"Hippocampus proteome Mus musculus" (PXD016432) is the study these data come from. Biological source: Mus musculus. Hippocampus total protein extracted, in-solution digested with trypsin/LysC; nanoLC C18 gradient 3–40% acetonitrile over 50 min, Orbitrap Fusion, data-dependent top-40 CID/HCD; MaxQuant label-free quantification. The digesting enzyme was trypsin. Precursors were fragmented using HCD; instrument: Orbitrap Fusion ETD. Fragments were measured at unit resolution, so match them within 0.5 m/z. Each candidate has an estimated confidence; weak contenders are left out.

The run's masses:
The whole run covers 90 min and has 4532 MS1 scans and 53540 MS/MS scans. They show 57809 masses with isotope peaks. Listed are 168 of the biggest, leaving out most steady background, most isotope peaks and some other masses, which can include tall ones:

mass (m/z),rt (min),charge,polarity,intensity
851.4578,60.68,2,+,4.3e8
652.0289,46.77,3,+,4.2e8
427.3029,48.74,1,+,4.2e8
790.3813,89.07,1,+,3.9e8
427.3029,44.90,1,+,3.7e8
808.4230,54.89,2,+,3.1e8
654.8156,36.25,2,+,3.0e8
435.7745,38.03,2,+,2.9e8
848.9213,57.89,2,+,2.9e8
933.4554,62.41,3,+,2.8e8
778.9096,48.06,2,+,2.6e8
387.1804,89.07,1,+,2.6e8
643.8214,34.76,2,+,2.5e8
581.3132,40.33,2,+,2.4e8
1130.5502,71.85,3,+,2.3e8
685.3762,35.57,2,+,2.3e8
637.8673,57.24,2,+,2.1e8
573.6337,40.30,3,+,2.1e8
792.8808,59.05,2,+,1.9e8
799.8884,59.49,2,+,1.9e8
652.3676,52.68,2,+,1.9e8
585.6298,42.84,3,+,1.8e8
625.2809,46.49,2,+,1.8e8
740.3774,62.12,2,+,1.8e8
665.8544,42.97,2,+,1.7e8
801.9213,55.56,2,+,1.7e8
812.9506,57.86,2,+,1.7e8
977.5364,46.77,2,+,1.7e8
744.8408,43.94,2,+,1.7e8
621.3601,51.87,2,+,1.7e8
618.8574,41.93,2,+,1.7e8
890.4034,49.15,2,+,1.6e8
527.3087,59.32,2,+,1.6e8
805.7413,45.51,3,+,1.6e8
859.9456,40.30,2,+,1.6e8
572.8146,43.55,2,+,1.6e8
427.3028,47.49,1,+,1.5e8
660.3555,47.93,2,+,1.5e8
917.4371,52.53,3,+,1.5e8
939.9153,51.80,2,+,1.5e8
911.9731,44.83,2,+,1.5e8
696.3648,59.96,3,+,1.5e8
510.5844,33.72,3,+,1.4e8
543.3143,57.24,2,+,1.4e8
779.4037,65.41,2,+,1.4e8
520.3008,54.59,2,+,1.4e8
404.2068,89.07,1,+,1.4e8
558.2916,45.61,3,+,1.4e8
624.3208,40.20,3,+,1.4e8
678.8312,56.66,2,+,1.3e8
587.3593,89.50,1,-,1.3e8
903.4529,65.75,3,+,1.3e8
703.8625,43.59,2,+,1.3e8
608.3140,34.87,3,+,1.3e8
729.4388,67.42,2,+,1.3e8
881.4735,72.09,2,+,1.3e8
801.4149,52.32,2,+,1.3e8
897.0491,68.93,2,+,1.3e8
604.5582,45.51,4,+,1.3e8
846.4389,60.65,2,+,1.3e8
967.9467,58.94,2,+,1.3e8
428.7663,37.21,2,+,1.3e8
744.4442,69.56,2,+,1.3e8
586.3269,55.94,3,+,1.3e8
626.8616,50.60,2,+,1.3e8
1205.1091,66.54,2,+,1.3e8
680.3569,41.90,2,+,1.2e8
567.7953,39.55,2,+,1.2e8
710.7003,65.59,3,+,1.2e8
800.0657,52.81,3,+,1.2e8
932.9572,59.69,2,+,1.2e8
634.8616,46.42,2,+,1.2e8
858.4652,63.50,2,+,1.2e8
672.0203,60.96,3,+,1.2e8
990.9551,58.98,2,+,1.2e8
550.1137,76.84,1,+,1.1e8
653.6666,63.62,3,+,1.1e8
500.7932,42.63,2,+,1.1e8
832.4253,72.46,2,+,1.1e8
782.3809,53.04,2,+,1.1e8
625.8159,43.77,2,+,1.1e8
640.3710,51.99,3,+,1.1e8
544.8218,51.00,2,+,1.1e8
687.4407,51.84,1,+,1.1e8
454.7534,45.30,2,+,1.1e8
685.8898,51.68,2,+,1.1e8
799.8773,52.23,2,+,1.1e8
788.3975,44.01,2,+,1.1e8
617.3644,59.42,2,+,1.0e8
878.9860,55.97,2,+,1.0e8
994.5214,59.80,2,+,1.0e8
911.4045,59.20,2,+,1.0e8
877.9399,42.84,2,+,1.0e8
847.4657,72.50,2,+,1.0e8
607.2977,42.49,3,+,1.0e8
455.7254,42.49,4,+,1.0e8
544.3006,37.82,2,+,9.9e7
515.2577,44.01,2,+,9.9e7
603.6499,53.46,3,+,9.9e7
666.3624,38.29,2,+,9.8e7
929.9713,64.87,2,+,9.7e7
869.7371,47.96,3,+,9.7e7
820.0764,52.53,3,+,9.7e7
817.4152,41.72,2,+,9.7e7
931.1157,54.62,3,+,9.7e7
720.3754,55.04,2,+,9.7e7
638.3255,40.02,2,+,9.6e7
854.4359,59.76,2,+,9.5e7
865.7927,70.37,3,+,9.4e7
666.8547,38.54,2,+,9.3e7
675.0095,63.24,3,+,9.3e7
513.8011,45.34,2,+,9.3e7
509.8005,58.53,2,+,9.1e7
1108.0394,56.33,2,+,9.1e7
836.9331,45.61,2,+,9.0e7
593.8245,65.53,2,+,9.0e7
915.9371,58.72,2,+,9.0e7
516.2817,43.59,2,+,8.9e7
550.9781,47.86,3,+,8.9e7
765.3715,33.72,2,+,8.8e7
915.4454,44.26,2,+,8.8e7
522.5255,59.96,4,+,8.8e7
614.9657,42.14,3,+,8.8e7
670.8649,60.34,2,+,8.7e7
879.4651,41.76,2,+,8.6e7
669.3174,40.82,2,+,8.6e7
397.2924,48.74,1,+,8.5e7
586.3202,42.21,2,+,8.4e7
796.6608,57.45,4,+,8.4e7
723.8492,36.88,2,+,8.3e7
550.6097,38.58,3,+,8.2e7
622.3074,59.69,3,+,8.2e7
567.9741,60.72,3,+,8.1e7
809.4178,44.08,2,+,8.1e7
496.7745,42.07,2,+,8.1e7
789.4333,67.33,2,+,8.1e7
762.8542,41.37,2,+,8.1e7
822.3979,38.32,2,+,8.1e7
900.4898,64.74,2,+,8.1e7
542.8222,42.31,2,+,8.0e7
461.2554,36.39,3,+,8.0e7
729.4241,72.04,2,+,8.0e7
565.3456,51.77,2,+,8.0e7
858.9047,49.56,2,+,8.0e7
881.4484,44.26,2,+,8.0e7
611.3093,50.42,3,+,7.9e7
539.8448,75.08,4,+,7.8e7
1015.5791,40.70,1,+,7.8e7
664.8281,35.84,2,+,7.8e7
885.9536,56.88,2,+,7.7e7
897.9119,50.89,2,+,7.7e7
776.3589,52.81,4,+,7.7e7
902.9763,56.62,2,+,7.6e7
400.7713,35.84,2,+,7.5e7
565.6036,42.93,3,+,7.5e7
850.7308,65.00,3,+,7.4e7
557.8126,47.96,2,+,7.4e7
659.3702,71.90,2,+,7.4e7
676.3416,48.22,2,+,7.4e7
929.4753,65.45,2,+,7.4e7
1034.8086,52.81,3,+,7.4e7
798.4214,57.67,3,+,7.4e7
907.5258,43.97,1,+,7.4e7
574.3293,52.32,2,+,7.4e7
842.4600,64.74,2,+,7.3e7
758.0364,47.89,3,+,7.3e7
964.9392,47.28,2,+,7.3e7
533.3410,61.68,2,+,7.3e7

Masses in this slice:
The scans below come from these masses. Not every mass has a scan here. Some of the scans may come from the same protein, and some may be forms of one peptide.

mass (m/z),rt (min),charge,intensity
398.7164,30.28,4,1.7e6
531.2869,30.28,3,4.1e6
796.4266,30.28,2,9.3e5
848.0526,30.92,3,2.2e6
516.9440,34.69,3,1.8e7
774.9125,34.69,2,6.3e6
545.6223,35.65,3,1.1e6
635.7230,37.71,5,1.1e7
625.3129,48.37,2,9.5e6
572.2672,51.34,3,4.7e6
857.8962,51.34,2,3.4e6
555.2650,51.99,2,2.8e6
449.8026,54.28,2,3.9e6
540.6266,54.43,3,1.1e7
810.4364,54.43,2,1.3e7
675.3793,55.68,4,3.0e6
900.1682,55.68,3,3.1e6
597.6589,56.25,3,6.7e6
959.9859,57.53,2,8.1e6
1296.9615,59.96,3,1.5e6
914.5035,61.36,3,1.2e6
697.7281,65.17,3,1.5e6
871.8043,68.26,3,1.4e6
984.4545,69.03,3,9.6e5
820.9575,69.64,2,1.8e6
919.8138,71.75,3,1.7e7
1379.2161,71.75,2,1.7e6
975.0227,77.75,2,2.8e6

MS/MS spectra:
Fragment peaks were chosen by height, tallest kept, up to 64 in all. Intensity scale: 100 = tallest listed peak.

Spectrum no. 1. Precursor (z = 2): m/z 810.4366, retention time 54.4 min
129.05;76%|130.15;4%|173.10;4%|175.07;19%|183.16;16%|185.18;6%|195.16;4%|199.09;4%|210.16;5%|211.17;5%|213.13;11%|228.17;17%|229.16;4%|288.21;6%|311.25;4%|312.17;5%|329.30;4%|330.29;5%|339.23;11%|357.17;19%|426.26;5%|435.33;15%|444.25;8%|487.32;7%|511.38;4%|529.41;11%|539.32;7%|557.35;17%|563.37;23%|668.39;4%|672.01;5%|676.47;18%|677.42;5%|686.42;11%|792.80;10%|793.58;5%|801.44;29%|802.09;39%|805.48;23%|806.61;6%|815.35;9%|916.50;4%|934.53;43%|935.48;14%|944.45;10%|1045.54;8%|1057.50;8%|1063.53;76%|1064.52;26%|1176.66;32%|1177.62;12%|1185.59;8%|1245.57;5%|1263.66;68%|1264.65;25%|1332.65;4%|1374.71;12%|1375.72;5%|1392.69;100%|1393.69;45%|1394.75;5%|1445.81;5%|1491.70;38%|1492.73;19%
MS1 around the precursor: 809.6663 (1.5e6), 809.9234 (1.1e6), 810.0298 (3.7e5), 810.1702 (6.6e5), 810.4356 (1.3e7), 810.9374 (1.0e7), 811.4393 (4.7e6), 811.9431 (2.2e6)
Peak labels: 1392.69 (y11); 1063.53 (y8); 1263.66 (y10); 1393.69 (y11 13C); 934.53 (y7); 1491.70 (y12); 1176.66 (y9); 801.44 (precursor-18^2); 1064.52 (y8 13C); 1264.65 (y10 13C); 805.48 (y6); 563.37 (y4); 175.07 (y1); 357.17 (b3); 1492.73 (y12 13C); 676.47 (y5); 557.35 (b5); 228.17 (b2); 435.33 (y3); 935.48 (y7 13C); 1374.71 (y11-18); 1177.62 (y9 13C); 339.23 (b3-18); 686.42 (b6); 529.41 (a5 or b9^2); 944.45 (b8); 815.35 (b7); 1185.59 (b10); 1045.54 (y8-18); 1057.50 (b9); 444.25 (b4); 539.32 (b5-18); 288.21 (y2); 806.61 (y6 13C); 1245.57 (y10-18); 211.17 (b2-17); 210.16 (b2-18); 426.26 (b4-18); 677.42 (y5 13C); 1445.81 (b12); 1332.65 (b11); 668.39 (b6-18); 329.30 (a3)
Peptide call: KVESLEEEIQFLR (99%)
Source protein: Glial fibrillary acidic protein (Gfap, P03995)

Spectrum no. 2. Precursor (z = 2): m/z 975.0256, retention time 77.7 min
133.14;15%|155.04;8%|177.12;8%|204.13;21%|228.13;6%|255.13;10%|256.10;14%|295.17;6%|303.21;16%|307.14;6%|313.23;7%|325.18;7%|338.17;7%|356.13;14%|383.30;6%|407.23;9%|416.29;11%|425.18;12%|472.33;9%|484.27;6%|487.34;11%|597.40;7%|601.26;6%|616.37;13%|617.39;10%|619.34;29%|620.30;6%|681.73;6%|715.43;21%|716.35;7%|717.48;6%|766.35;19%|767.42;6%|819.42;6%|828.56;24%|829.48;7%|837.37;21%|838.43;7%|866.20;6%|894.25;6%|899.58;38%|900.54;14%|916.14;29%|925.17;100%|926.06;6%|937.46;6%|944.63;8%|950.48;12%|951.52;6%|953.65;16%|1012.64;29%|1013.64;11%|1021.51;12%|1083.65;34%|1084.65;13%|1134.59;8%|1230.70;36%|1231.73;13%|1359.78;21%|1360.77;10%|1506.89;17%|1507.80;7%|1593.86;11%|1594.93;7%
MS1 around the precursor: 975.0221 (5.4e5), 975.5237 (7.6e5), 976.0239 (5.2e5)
Peak labels: 925.17 (y18^2); 899.58 (y9); 1230.70 (y12); 1083.65 (y11); 1012.64 (y10); 916.14 (y18-18^2); 828.56 (y8); 204.13 (y2); 715.43 (y7); 1359.78 (y13); 1506.89 (y14); 303.21 (y3); 900.54 (y9 13C); 356.13 (b4); 616.37 (y6); 1231.73 (y12 13C); 1084.65 (y11 13C); 425.18 (b5-18); 416.29 (y4); 1593.86 (y15); 487.34 (y5); 1013.64 (y10 13C); 1360.77 (y13 13C); 255.13 (b3); 1507.80 (y14 13C); 1594.93 (y15 13C); 338.17 (b4-18); 716.35 (y7 13C); 829.48 (y8 13C); 937.46 (b9)
Peptide call: [Carbamyl]-GPGTSFEFALAIVEALVGK (80%) or anything else (20%)
Source protein: Parkinson disease protein 7 homolog (Park7, Q99LX0), if the peptide is right

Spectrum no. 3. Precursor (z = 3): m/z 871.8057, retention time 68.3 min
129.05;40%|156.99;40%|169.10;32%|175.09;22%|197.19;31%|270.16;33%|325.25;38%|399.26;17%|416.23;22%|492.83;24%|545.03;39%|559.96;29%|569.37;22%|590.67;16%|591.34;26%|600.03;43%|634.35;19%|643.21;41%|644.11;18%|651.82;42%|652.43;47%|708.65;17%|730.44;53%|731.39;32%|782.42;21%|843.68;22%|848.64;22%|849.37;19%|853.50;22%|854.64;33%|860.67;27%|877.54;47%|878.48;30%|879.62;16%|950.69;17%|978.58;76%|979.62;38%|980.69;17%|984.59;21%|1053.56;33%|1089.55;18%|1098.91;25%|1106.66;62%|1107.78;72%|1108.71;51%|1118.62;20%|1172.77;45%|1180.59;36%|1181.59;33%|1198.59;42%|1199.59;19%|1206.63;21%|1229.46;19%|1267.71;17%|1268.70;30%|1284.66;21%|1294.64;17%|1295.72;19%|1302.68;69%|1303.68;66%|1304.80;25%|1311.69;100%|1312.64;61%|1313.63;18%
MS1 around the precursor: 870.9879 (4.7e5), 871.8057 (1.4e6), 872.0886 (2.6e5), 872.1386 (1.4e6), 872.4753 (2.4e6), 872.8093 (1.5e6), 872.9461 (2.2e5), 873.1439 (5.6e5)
Peak labels: 1311.69 (b11); 978.58 (y8); 1302.68 (y11); 1303.68 (y11 13C); 1106.66 (y9); 1312.64 (b11 13C); 730.44 (y6); 877.54 (y7); 1172.77 (y20^2); 600.03 (b10^2); 1198.59 (b10); 651.82 (y11^2); 129.05 (a1); 979.62 (y8 13C); 1180.59 (b10-18); 270.16 (b2); 1181.59 (b10-18 13C); 731.39 (y6 13C); 878.48 (y7 13C); 492.83 (b8^2); 175.09 (y1); 416.23 (y3); 984.59 (b8); 1284.66 (y11-18); 782.42 (y20^3); 1199.59 (b10 13C); 1229.46 (y21^2); 634.35 (y16^3); 1089.55 (y9-17); 399.26 (b3); 1294.64 (b11-17); 950.69 (y16^2); 708.65 (y12^2)
Peptide call: [Carbamyl]-LLEGEENRITIPVQTFSNLQIR (85%) or anything else (15%)
Source protein: Glial fibrillary acidic protein (Gfap, P03995)

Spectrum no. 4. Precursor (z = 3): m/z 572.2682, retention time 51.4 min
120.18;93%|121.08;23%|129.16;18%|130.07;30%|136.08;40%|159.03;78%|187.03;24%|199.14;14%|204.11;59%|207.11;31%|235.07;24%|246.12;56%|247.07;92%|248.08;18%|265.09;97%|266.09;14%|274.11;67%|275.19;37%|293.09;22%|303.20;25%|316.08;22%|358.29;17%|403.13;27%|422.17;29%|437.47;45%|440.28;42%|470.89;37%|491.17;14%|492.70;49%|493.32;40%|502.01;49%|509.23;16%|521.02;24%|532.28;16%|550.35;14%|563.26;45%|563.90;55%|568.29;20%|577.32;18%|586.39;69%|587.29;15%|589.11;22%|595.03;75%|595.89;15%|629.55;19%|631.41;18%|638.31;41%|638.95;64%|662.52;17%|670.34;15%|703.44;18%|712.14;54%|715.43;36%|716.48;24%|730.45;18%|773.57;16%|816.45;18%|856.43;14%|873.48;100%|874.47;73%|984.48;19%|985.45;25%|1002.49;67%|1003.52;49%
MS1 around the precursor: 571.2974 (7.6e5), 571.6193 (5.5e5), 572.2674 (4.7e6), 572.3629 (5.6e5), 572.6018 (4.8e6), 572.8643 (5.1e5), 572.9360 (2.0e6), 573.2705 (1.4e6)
Peak labels: 873.48 (y8); 265.09 (a2); 120.18 (F immonium); 159.03 (W immonium); 595.03 (y10^2); 1002.49 (y9); 204.11 (y2); 712.14 (y12^2); 1003.52 (y9 13C); 502.01 (y9^2); 437.47 (y8^2); 440.28 (y4); 638.31 (y11^2 or b10^2); 136.08 (Y immonium); 715.43 (y6); 422.17 (b3-18); 985.45 (y9-17); 303.20 (y3); 293.09 (b2); 568.29 (y5); 629.55 (y11-18^2 or b10-18^2); 984.48 (y9-18); 816.45 (y7); 129.16 (y1-18); 358.29 (y6^2); 509.23 (b4-18); 550.35 (y5-18); 856.43 (y8-17)
Peptide call: EYFSWEGTFQHVGK (99%)
Source protein: Elongation factor 1-gamma (Eef1g, Q9D8N0)

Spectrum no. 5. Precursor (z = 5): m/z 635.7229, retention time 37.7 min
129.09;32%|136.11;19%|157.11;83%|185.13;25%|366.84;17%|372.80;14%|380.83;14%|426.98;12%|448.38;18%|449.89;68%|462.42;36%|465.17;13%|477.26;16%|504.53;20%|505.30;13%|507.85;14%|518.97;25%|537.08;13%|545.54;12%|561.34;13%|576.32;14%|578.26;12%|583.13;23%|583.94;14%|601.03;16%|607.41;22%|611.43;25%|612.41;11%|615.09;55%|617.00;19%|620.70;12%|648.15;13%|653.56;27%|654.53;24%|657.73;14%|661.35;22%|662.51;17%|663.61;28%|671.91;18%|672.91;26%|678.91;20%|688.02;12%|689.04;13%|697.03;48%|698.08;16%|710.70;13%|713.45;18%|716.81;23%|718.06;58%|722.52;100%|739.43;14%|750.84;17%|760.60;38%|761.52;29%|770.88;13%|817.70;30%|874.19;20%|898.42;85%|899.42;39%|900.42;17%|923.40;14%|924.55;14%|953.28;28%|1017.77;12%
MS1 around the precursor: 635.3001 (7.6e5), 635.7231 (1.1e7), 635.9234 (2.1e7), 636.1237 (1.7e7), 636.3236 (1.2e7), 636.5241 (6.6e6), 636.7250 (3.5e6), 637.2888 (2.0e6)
Peak labels: 898.42 (y8); 157.11 (a2); 449.89 (y8^2); 899.42 (y8 13C); 462.42 (b8^2); 129.09 (y1-18); 185.13 (b2); 518.97 (b9^2); 661.35 (b6); 607.41 (y5); 136.11 (Y immonium); 372.80 (y6^2); 923.40 (b8); 380.83 (b7^2)
Peptide call: ALSDHHVYLEGTLLKPNM[Carbamidomethyl]VTPGHAC[Carbamidomethyl]TQK (60%) or ALSDHHVYLEGTLLK[Carbamidomethyl]PNMVTPGHAC[Carbamidomethyl]TQK (5%) or anything else (35%)
The site of the modification is ambiguous.
Source protein: Fructose-bisphosphate aldolase A (Aldoa, P05064), if the peptide is right

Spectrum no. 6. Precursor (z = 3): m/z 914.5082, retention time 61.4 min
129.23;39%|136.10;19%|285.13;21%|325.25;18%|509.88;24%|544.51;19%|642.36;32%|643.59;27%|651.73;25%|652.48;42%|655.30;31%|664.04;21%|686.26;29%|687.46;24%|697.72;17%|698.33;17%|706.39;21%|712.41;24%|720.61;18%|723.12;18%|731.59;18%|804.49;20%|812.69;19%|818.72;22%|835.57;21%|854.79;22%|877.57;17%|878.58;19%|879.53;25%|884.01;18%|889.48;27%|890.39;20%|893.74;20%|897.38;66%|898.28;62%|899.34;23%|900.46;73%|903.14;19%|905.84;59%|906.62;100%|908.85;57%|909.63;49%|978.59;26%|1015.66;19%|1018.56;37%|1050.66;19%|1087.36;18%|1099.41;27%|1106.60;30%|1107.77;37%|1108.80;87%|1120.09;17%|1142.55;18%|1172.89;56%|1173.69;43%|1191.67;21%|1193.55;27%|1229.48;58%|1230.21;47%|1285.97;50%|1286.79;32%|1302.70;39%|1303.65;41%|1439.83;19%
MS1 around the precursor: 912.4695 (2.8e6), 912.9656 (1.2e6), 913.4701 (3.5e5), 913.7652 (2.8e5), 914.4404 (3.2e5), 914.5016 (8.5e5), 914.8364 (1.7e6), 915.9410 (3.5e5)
Peak labels: no ion series assigned
Peptide call: not identified

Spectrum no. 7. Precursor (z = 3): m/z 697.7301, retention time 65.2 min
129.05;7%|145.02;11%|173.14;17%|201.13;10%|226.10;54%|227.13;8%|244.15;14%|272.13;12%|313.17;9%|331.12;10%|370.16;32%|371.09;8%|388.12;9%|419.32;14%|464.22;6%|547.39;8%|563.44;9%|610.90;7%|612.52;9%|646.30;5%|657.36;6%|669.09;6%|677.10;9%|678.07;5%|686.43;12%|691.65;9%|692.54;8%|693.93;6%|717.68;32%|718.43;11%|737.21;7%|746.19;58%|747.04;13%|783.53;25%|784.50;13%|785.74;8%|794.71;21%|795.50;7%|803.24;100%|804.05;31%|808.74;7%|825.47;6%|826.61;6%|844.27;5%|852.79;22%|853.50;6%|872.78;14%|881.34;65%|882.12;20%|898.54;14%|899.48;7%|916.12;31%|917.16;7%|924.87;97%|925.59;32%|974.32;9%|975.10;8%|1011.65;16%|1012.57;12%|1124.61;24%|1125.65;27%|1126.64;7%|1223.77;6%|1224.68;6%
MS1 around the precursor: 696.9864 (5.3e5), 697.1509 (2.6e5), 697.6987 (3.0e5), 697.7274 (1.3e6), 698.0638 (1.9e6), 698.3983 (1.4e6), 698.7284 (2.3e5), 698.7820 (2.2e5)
Peak labels: 803.24 (y14^2); 924.87 (y17^2); 881.34 (y16^2); 746.19 (y13^2); 226.10 (b2-18); 717.68 (y12^2); 783.53 (y6); 1124.61 (y9); 852.79 (y15^2); 1011.65 (y8); 419.32 (y3); 898.54 (y7); 244.15 (b2); 784.50 (y6 13C); 272.13 (y2); 1012.57 (y8 13C); 145.02 (b1); 331.12 (b3); 313.17 (b3-18); 388.12 (b4); 974.32 (y18^2); 612.52 (y10^2); 547.39 (y4); 899.48 (y7 13C); 1223.77 (y10); 669.09 (y11^2); 1224.68 (y10 13C)
Peptide call: [Carbamyl]-TVSGVNGPLVILDHVKFPR (90%)
Source protein: V-type proton ATPase subunit B, brain isoform (Atp6v1b2, P62814)

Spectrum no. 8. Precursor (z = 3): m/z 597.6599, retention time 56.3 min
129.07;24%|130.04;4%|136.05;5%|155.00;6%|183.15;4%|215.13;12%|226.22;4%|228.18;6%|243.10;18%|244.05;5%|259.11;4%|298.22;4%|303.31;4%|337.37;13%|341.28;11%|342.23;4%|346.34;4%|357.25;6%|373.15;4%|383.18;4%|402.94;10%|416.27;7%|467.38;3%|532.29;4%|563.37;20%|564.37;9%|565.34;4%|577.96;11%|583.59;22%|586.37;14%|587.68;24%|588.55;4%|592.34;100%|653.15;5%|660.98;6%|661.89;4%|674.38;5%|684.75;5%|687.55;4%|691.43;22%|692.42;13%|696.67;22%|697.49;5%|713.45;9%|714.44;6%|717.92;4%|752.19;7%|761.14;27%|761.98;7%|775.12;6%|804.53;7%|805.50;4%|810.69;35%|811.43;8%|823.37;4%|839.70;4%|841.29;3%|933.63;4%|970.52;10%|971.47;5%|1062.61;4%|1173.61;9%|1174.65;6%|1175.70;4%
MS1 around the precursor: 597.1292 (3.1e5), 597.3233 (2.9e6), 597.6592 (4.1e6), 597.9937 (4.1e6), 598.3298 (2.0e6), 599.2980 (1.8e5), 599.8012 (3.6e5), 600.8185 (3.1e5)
Peak labels: 810.69 (y13^2); 761.14 (y12^2); 129.07 (y1-18); 696.67 (y11^2); 691.43 (y5); 563.37 (y4); 243.10 (a2); 692.42 (y5 13C); 402.94 (y6^2); 564.37 (y4 13C); 1173.61 (y9-18); 804.53 (y6); 416.27 (y3); 136.05 (b2^2); 674.38 (y5-17); 653.15 (y10^2); 805.50 (y6 13C); 1062.61 (y8); 346.34 (y5^2); 933.63 (y7); 383.18 (b3-17); 303.31 (y2); 467.38 (y7^2)
Peptide call: [Carbamyl]-KVESLEEEIQFLRK (70%) or K[Carbamyl]VESLEEEIQFLRK (15%) or anything else (15%)
The site of the modification is ambiguous.
Source protein: Glial fibrillary acidic protein (Gfap, P03995)

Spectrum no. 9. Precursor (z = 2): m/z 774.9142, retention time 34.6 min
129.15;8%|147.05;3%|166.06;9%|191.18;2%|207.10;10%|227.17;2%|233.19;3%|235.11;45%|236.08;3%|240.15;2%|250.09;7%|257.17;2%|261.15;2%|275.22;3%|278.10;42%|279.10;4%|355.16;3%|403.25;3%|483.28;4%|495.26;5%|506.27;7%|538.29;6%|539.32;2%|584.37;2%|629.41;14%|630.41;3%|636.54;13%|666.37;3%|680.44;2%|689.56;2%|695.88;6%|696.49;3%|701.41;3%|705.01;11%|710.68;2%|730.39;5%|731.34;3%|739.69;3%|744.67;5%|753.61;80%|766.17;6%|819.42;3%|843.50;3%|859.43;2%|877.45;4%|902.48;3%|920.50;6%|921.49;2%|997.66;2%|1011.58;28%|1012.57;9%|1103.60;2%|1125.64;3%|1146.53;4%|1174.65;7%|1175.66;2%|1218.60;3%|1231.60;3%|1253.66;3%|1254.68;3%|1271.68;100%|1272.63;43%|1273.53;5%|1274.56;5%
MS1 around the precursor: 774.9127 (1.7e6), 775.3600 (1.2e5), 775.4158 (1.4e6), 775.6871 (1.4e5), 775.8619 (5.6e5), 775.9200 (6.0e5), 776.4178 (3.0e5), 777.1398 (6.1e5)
Peak labels: 1271.68 (y11); 1272.63 (y11 13C); 278.10 (b2); 1011.58 (y9); 629.41 (y5); 636.54 (y11^2); 705.01 (y12^2); 1012.57 (y9 13C); 129.15 (y1-18); 250.09 (a2); 1174.65 (y10); 506.27 (y9^2); 920.50 (b8); 538.29 (b4); 1274.56 (b11); 730.39 (y6); 1146.53 (b10); 630.41 (y5 13C); 902.48 (b8-18); 1253.66 (y11-18); 275.22 (y2); 819.42 (b7); 843.50 (y7); 147.05 (y1); 403.25 (y3); 731.34 (y6 13C); 921.49 (b8 13C); 1175.66 (y10 13C); 257.17 (y2-18); 539.32 (b4 13C)
Peptide call: [Carbamyl]-PHPYPALTPEQKK (85%) or anything else (15%)
Source protein: Fructose-bisphosphate aldolase A (Aldoa, P05064)

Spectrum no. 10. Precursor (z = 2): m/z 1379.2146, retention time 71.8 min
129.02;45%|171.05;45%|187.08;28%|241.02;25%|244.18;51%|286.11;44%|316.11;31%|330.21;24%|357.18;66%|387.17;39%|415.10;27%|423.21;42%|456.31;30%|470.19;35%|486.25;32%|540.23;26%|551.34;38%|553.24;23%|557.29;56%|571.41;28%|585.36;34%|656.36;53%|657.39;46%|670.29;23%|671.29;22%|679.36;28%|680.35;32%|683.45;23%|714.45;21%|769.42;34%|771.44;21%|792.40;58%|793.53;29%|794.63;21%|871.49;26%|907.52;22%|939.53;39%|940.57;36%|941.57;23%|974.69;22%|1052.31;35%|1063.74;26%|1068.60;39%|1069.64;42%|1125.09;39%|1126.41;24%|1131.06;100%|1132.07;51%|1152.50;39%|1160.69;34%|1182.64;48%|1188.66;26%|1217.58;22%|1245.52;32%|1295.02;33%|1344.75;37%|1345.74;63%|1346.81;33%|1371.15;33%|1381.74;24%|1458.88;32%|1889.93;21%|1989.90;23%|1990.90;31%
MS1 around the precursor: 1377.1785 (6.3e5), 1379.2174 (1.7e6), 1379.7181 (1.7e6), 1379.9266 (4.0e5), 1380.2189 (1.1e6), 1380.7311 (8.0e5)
Peak labels: 792.40 (y6); 557.29 (a6); 656.36 (b7); 129.02 (y1-18); 171.05 (b2); 423.21 (y3); 939.53 (y7); 1068.60 (y8); 551.34 (y4); 1344.75 (y10); 769.42 (b8); 585.36 (b6); 456.31 (b5); 793.53 (y6 13C); 679.36 (y5)
Peptide call: AVVGEEALTSDDLLYLEFLQKFEK (99%)
Source protein: V-type proton ATPase subunit B, brain isoform (Atp6v1b2, P62814)

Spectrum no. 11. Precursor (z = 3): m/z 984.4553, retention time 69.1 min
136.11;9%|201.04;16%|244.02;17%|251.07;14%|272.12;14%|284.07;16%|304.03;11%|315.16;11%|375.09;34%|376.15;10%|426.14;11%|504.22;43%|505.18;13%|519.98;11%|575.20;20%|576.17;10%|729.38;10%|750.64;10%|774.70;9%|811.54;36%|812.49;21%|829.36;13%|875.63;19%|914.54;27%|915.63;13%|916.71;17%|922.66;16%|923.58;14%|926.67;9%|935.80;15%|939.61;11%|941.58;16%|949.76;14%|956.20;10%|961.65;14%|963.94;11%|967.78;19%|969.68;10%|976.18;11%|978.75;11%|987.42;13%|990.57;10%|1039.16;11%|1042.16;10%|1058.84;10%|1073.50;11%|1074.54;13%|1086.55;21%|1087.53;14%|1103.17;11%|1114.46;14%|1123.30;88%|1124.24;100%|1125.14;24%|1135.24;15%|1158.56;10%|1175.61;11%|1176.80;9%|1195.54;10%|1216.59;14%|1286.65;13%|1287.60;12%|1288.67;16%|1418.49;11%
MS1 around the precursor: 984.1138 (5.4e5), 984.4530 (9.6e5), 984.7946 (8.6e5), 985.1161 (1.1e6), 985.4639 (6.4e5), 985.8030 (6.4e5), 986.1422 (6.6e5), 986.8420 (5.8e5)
Peak labels: no ion series assigned
Peptide call: not identified

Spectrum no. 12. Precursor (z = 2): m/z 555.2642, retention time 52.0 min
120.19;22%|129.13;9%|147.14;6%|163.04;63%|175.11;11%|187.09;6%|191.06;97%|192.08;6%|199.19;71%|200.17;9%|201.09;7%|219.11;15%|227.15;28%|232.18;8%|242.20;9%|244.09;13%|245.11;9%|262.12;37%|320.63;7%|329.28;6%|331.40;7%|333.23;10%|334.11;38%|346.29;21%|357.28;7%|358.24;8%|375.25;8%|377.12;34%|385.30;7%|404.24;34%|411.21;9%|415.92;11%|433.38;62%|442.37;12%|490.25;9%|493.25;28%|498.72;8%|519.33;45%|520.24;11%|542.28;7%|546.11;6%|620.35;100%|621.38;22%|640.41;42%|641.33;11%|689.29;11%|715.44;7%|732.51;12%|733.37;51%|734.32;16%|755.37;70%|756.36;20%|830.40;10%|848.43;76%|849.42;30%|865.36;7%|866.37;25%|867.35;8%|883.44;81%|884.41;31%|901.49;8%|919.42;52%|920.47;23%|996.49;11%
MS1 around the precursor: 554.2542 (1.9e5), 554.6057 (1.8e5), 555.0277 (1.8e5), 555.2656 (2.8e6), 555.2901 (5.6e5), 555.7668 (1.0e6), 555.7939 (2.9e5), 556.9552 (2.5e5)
Peak labels: 620.35 (y6); 191.06 (b1); 848.43 (y8); 163.04 (a1); 919.42 (y9); 733.37 (y7); 519.33 (y5); 262.12 (y2 or b2); 377.12 (b3); 404.24 (y4); 849.42 (y8 13C); 920.47 (y9 13C); 120.19 (F immonium); 621.38 (y6 13C); 734.32 (y7 13C); 244.09 (b2-18 or y2-18); 175.11 (y1); 520.24 (y5 13C); 333.23 (y3); 830.40 (b8-18 or y8-18); 490.25 (b4); 358.24 (y7-18^2); 901.49 (y9-18); 715.44 (y7-18)
Peptide call: [Carbamyl]-FADLTDAASR (90%)
Source protein: Glial fibrillary acidic protein (Gfap, P03995)

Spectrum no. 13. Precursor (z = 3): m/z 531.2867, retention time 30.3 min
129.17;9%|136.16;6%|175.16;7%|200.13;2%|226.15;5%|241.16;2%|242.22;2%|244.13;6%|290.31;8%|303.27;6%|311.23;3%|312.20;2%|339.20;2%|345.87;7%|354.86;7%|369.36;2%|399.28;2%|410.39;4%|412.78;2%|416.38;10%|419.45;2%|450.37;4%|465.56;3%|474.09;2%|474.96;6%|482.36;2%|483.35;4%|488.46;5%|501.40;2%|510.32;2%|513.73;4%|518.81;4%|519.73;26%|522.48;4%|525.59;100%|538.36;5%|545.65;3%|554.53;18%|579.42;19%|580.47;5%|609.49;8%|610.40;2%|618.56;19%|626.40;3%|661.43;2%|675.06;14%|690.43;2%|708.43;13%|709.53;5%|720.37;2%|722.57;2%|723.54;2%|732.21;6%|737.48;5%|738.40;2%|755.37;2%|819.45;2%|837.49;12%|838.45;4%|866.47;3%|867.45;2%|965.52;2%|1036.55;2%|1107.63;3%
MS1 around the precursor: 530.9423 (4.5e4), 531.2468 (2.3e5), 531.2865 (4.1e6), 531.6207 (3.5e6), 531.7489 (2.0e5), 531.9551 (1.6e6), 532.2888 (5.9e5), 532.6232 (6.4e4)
Peak labels: 525.59 (precursor-18^3); 579.42 (y4); 618.56 (y10^2); 554.53 (y9^2); 675.06 (y11^2); 708.43 (y5); 837.49 (y6); 416.38 (y3); 290.31 (y4^2); 609.49 (y10-18^2); 175.16 (y1); 354.86 (y5^2); 244.13 (b2); 303.27 (y2); 136.16 (Y immonium); 226.15 (b2-18); 737.48 (b7-18); 538.36 (b5-18); 580.47 (y4 13C); 838.45 (y6 13C); 410.39 (y6-18^2); 483.35 (y7^2); 518.81 (y8^2); 1107.63 (y9); 866.47 (b8-18); 419.45 (y6^2); 1036.55 (y8); 965.52 (y7)
Peptide call: ENLKAAQEEYIKR (99%)
Source protein: Fructose-bisphosphate aldolase A (Aldoa, P05064)

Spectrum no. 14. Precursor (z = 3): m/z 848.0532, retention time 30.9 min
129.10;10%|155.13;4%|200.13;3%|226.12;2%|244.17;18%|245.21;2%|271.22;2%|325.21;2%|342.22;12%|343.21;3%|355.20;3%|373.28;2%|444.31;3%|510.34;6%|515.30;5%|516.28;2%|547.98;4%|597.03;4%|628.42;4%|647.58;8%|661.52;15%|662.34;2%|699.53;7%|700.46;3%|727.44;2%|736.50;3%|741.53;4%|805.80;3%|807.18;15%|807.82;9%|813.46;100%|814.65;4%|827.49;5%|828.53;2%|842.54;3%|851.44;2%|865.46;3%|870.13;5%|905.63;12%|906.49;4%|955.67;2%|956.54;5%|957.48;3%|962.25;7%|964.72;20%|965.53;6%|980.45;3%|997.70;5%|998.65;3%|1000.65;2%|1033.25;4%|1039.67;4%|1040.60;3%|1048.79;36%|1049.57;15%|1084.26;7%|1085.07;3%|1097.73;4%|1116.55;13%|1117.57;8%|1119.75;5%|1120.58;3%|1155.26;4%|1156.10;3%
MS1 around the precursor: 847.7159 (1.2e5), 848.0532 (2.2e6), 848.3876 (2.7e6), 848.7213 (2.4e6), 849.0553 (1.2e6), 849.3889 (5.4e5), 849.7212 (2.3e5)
Peak labels: no ion series assigned
Peptide call: no confident match

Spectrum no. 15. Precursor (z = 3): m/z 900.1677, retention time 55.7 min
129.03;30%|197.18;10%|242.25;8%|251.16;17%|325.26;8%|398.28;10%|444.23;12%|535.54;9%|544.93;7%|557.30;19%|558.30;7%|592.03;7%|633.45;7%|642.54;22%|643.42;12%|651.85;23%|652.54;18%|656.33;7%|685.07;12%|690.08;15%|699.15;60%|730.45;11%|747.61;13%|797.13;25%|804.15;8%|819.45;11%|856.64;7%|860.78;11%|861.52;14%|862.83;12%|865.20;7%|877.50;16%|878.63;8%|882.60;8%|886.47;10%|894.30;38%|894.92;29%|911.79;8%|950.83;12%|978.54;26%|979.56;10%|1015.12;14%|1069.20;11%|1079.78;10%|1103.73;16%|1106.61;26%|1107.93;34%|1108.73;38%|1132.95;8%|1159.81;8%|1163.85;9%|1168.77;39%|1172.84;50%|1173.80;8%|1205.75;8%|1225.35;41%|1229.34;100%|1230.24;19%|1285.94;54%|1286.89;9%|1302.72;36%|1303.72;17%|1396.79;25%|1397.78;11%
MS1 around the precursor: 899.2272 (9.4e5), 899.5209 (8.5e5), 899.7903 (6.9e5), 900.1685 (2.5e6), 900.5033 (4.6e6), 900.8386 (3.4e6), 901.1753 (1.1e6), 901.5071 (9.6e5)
Compared with scan 3, this peptide measures about 85.09 Da heavier. The peaks in common include scan 3's y7, y8, y9, y11, y11^2, y16^2, y20^2 and y21^2. Moved by the same mass, divided by the ion's charge: that scan's b8^2 to 535.54 (b9^2 here), b10^2 to 642.54 (b11^2 here), b11 to 1396.79 (b12 here).
Peak labels: 1229.34 (y21^2); 699.15 (b12^2); 1285.94 (y22^2); 1172.84 (y20^2); 894.30 (precursor-18^3); 1302.72 (y11); 1107.93 (y19^2); 978.54 (y8); 1106.61 (y9); 1396.79 (b12); 797.13 (b14^2); 651.85 (y11^2); 642.54 (b11^2); 1303.72 (y11 13C); 877.50 (y7); 690.08 (b12-18^2); 1015.12 (y17^2); 747.61 (b13^2); 643.42 (y5); 950.83 (y16^2); 730.45 (y6); 1397.78 (b12 13C); 1079.78 (y18^2); 398.28 (y3-18); 979.56 (y8 13C); 535.54 (b9^2); 1163.85 (y20-18^2); 1205.75 (y10); 878.63 (y7 13C); 911.79 (b16^2); 242.25 (b2); 592.03 (b10^2); 633.45 (b11-18^2)
Peptide call: KLLEGEENRITIPVQTFSNLQIR (99%)
Source protein: Glial fibrillary acidic protein (Gfap, P03995)

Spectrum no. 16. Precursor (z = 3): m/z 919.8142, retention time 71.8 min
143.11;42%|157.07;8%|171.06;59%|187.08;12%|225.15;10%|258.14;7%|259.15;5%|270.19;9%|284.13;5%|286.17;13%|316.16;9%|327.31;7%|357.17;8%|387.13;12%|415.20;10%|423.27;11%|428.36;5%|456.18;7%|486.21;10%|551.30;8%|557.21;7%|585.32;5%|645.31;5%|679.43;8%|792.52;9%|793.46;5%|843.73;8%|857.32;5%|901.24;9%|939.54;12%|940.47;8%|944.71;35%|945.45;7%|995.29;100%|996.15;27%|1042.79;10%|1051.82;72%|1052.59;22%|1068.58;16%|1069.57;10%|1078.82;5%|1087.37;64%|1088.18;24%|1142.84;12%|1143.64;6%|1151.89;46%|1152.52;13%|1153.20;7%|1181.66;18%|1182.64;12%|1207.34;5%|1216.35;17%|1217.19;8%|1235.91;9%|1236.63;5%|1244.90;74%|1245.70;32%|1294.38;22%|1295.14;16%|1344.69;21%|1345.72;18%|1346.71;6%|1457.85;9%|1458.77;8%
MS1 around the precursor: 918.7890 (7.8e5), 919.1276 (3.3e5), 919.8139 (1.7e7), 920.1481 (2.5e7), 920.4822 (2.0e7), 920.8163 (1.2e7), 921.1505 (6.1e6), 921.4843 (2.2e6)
Same neutral mass as scan 10, in a different charge state and at about the same time. The peaks in common include scan 10's b6, y3, y4, y5, y6, y7, y8 and y10.
Peak labels: 995.29 (y16^2); 1244.90 (y21^2); 1051.82 (y17^2); 1087.37 (y18^2); 171.06 (b2); 1151.89 (y19^2); 143.11 (a2); 944.71 (y15^2); 1294.38 (y22^2); 1344.69 (y10); 1345.72 (y10 13C); 1181.66 (y9); 1216.35 (y20^2); 1068.58 (y8); 1182.64 (y9 13C); 939.54 (y7); 1142.84 (y19-18^2); 423.27 (y3); 1069.57 (y8 13C); 1042.79 (y17-18^2); 1457.85 (y11); 792.52 (y6); 901.24 (y14^2 or b17-18^2); 270.19 (b3); 940.47 (y7 13C); 843.73 (y13^2); 679.43 (y5); 1458.77 (y11 13C); 551.30 (y4); 456.18 (b5); 327.31 (b4); 258.14 (y2-18); 793.46 (y6 13C); 1207.34 (y20-18^2); 585.32 (b6)
Peptide call: AVVGEEALTSDDLLYLEFLQKFEK (99%)
Source protein: V-type proton ATPase subunit B, brain isoform (Atp6v1b2, P62814)

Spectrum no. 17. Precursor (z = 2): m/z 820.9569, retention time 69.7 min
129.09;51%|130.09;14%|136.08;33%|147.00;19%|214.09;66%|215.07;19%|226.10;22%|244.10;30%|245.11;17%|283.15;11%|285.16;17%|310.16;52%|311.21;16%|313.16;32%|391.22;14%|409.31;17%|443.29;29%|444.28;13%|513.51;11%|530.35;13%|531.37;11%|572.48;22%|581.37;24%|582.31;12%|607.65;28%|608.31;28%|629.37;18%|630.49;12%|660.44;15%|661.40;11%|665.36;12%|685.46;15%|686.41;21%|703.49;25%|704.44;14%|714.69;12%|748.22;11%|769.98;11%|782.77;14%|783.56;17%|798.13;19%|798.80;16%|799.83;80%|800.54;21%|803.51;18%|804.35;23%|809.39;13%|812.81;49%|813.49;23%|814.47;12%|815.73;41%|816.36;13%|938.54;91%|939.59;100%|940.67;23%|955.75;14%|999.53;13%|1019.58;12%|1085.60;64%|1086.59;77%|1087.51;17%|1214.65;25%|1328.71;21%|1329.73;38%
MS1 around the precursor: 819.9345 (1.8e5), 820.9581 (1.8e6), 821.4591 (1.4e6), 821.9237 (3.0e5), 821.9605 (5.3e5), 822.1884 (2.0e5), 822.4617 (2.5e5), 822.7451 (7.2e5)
Peak labels: 938.54 (y8); 214.09 (b2); 1085.60 (y9); 310.16 (y2); 129.09 (y1-18); 812.81 (precursor-17^2); 136.08 (Y immonium); 313.16 (b3); 1214.65 (b11-18); 703.49 (b6); 581.37 (y5); 1328.71 (y11); 686.41 (b6-17); 800.54 (b7); 147.00 (y1); 409.31 (y3); 285.16 (a3); 685.46 (b6-18); 704.44 (b6 13C); 391.22 (y3-18); 714.69 (y12^2)
Peptide call: [Carbamyl]-GLVDKFPLFTAVYK (80%) or anything else (20%)
Source protein: Glycerol-3-phosphate dehydrogenase [NAD(+)], cytoplasmic (Gpd1, P13707), if the peptide is right

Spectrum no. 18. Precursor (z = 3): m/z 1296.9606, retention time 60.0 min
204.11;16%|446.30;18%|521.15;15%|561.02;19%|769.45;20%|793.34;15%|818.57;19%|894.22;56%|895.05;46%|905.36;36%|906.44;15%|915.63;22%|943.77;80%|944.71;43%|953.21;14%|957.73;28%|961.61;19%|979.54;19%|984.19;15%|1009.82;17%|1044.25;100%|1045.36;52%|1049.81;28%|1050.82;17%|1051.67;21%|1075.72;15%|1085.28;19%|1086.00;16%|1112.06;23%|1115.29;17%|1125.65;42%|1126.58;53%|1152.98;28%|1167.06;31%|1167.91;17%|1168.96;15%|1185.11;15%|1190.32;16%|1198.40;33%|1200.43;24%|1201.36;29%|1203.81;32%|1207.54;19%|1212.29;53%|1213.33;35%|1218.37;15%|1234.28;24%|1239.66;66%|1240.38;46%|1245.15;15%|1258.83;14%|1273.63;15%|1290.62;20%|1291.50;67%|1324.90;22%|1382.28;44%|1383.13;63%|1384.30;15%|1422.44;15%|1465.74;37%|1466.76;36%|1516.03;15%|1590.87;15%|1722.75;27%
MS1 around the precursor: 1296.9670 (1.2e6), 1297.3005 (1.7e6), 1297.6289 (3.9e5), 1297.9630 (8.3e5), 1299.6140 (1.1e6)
Peak labels: 943.77 (y17^2); 1239.66 (y33^3); 894.22 (y16^2); 1212.29 (b22^2); 1240.38 (y11); 1382.28 (b25^2); 1125.65 (y10); 1465.74 (y13); 1466.76 (y13 13C); 1049.81 (y19^2); 1200.43 (y22^2); 1324.90 (b24^2); 915.63 (y8); 1051.67 (b19^2); 1290.62 (precursor-18^3); 446.30 (y3); 1115.29 (y20^2); 1516.03 (b28^2)
Peptide call: ATPYNYPVPVRDDGNMPDVPSHPQDPLGPSLDWLK as its M+1 isotope (70%) or ATPYNYPVPVRDDGNMPDVPSHPQ[Deamidated]DPLGPSLDWLK (10%) or ATPYNYPVPVRDDGN[Deamidated]MPDVPSHPQDPLGPSLDWLK (5%) or anything else (15%)
Source protein: NADH dehydrogenase [ubiquinone] 1 alpha subcomplex subunit 3 (Ndufa3, Q9CQ91)

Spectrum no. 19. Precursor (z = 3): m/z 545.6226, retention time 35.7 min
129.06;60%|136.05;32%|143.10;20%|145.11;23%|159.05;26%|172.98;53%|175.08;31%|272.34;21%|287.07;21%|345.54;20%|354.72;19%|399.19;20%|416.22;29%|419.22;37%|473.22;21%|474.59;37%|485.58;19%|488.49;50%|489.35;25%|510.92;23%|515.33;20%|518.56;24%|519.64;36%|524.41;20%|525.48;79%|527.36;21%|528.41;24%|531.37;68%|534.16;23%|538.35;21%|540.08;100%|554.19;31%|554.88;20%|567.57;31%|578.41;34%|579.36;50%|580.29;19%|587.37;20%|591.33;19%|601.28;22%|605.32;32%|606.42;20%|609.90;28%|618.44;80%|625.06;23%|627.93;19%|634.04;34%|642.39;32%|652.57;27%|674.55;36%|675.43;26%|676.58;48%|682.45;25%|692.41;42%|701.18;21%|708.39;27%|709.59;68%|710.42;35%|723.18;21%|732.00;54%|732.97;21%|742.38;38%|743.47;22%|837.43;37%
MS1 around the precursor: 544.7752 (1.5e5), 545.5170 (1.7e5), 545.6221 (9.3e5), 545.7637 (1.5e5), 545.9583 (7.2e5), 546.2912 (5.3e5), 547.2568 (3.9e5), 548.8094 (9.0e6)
Against scan 13, this peptide measures about 43.01 Da heavier. Shared peaks include that scan's y3, y4, y5, y5^2, y6, y6^2, y9^2 and y10^2. Moved by the same mass: scan 13's b2 to 287.07.
Peak labels: 618.44 (y10^2); 732.00 (y12^2); 172.98 (b1); 488.49 (y12^3); 579.36 (y4); 419.22 (y6^2); 837.43 (y6); 136.05 (Y immonium); 554.19 (y9^2); 175.08 (y1); 416.22 (y3); 708.39 (y5); 528.41 (b4); 145.11 (a1); 601.28 (b10-18^2); 287.07 (b2); 354.72 (y5^2); 580.29 (y4 13C)
Peptide call: [Carbamyl]-ENLKAAQEEYIKR (90%)
Source protein: Fructose-bisphosphate aldolase A (Aldoa, P05064)

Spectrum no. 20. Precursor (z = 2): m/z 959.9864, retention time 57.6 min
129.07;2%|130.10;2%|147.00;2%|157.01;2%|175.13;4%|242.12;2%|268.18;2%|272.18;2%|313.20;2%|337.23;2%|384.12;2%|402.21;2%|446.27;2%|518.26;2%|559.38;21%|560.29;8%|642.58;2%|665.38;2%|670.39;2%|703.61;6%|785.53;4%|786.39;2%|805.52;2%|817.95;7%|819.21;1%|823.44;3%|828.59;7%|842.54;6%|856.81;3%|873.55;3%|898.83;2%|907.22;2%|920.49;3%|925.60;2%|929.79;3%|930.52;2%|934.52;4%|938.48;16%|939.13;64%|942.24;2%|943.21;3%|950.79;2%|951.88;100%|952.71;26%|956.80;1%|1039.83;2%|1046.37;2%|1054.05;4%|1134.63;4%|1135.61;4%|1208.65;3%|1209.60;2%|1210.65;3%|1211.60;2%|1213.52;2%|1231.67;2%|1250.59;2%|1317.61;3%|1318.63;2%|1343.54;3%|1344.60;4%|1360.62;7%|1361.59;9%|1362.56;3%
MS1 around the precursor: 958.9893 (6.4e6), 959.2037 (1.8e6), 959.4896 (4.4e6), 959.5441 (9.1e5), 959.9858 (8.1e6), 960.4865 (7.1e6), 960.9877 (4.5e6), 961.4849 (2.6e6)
Peak labels: 951.88 (precursor-17^2); 559.38 (y5); 560.29 (y5 13C); 1360.62 (b11); 703.61 (y12^2); 1134.63 (y10); 1135.61 (y10 13C); 175.13 (y1); 873.55 (y8); 1343.54 (b11-17); 129.07 (a1); 446.27 (y4); 268.18 (b2-18); 670.39 (b5)
Peptide call: [Carbamyl]-LEVERDNFAQDLGTLR (85%) or anything else (15%)
Source protein: Glial fibrillary acidic protein (Gfap, P03995)

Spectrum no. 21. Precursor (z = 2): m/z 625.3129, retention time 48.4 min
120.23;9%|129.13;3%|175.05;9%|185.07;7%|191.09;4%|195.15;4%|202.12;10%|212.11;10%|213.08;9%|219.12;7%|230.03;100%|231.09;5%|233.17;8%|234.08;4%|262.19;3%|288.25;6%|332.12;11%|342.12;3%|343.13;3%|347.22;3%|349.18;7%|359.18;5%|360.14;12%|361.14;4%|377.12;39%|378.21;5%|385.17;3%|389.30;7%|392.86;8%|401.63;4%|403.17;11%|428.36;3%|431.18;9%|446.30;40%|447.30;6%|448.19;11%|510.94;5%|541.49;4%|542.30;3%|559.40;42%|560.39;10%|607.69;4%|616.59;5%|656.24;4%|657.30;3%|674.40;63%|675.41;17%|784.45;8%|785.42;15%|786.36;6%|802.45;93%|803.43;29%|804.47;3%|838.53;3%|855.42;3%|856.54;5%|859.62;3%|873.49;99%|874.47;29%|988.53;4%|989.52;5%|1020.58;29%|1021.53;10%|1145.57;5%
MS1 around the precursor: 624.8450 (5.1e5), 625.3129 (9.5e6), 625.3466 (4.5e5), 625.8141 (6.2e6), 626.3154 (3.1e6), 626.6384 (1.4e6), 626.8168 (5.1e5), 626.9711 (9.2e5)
Against scan 20, this peptide measures about 669.35 Da lighter. Recurring here: that scan's y1, y4, y5 and y8.
Peak labels: 230.03 (b2); 873.49 (y8); 802.45 (y7); 674.40 (y6); 559.40 (y5); 446.30 (y4); 377.12 (b3); 1020.58 (y9); 803.43 (y7 13C); 874.47 (y8 13C); 675.41 (y6 13C); 785.42 (y7-17); 360.14 (b3-17); 448.19 (b4); 560.39 (y5 13C); 1021.53 (y9 13C); 212.11 (b2-18); 202.12 (a2); 175.05 (y1); 120.23 (F immonium); 431.18 (b4-17); 392.86 (y7-18^2); 784.45 (y7-18); 349.18 (a3); 389.30 (y3); 447.30 (y4 13C); 288.25 (y2); 856.54 (y8-17); 359.18 (b3-18); 378.21 (b3 13C); 510.94 (y9^2); 541.49 (y5-18); 361.14 (b3-17 13C); 855.42 (y8-18)
Peptide call: DNFAQDLGTLR (99%)
Source protein: Glial fibrillary acidic protein (Gfap, P03995)

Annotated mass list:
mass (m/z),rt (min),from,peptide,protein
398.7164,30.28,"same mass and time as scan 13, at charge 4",ENLKAAQEEYIKR,Aldoa
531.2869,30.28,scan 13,ENLKAAQEEYIKR,Aldoa
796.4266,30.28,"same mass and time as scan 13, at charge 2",ENLKAAQEEYIKR,Aldoa
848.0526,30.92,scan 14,unknown,-
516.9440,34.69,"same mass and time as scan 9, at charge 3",[Carbamyl]-PHPYPALTPEQKK,Aldoa
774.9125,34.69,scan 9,[Carbamyl]-PHPYPALTPEQKK,Aldoa
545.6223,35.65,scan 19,[Carbamyl]-ENLKAAQEEYIKR,Aldoa
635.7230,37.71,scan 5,ALSDHHVYLEGTLLKPNM[Carbamidomethyl]VTPGHAC[Carbamidomethyl]TQK (uncertain),"Aldoa, if the peptide is right"
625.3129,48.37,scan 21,DNFAQDLGTLR,Gfap
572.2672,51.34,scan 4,EYFSWEGTFQHVGK,Eef1g
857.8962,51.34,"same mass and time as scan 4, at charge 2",EYFSWEGTFQHVGK,Eef1g
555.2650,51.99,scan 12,[Carbamyl]-FADLTDAASR,Gfap
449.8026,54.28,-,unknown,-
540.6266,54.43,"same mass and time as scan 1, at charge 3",KVESLEEEIQFLR,Gfap
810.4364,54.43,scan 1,KVESLEEEIQFLR,Gfap
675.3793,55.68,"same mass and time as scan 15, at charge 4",KLLEGEENRITIPVQTFSNLQIR,Gfap
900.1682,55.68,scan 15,KLLEGEENRITIPVQTFSNLQIR,Gfap
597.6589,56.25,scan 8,[Carbamyl]-KVESLEEEIQFLRK (site uncertain),Gfap
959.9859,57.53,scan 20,[Carbamyl]-LEVERDNFAQDLGTLR,Gfap
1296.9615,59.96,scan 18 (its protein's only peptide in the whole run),ATPYNYPVPVRDDGNMPDVPSHPQDPLGPSLDWLK as its M+1 isotope (modification uncertain),Ndufa3 (rests on one peptide)
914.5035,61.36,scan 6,unknown,-
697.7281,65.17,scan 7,[Carbamyl]-TVSGVNGPLVILDHVKFPR,Atp6v1b2
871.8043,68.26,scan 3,[Carbamyl]-LLEGEENRITIPVQTFSNLQIR,Gfap
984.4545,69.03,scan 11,unknown,-
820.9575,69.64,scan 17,[Carbamyl]-GLVDKFPLFTAVYK (uncertain),"Gpd1, if the peptide is right"
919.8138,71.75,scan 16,AVVGEEALTSDDLLYLEFLQKFEK,Atp6v1b2
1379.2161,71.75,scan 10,AVVGEEALTSDDLLYLEFLQKFEK,Atp6v1b2
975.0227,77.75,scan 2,[Carbamyl]-GPGTSFEFALAIVEALVGK (uncertain),"Park7, if the peptide is right"

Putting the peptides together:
- Scans 1, 3, 8, 12, 15, 20 and 21: 7 peptides of Glial fibrillary acidic protein (Gfap, P03995). These scans cover residues 134-149, 186-199, 258-267 and 365-387 of its 430 residues.
- Scans 7, 10 and 16: 2 peptides of V-type proton ATPase subunit B, brain isoform (Atp6v1b2, P62814). These scans cover residues 49-67 and 437-460 of its 511 residues.
- Scans 9, 13 and 19: 2 peptides of Fructose-bisphosphate aldolase A (Aldoa, P05064). These scans cover residues 2-14 and 319-331 of its 364 residues. Scan 5 may belong here too.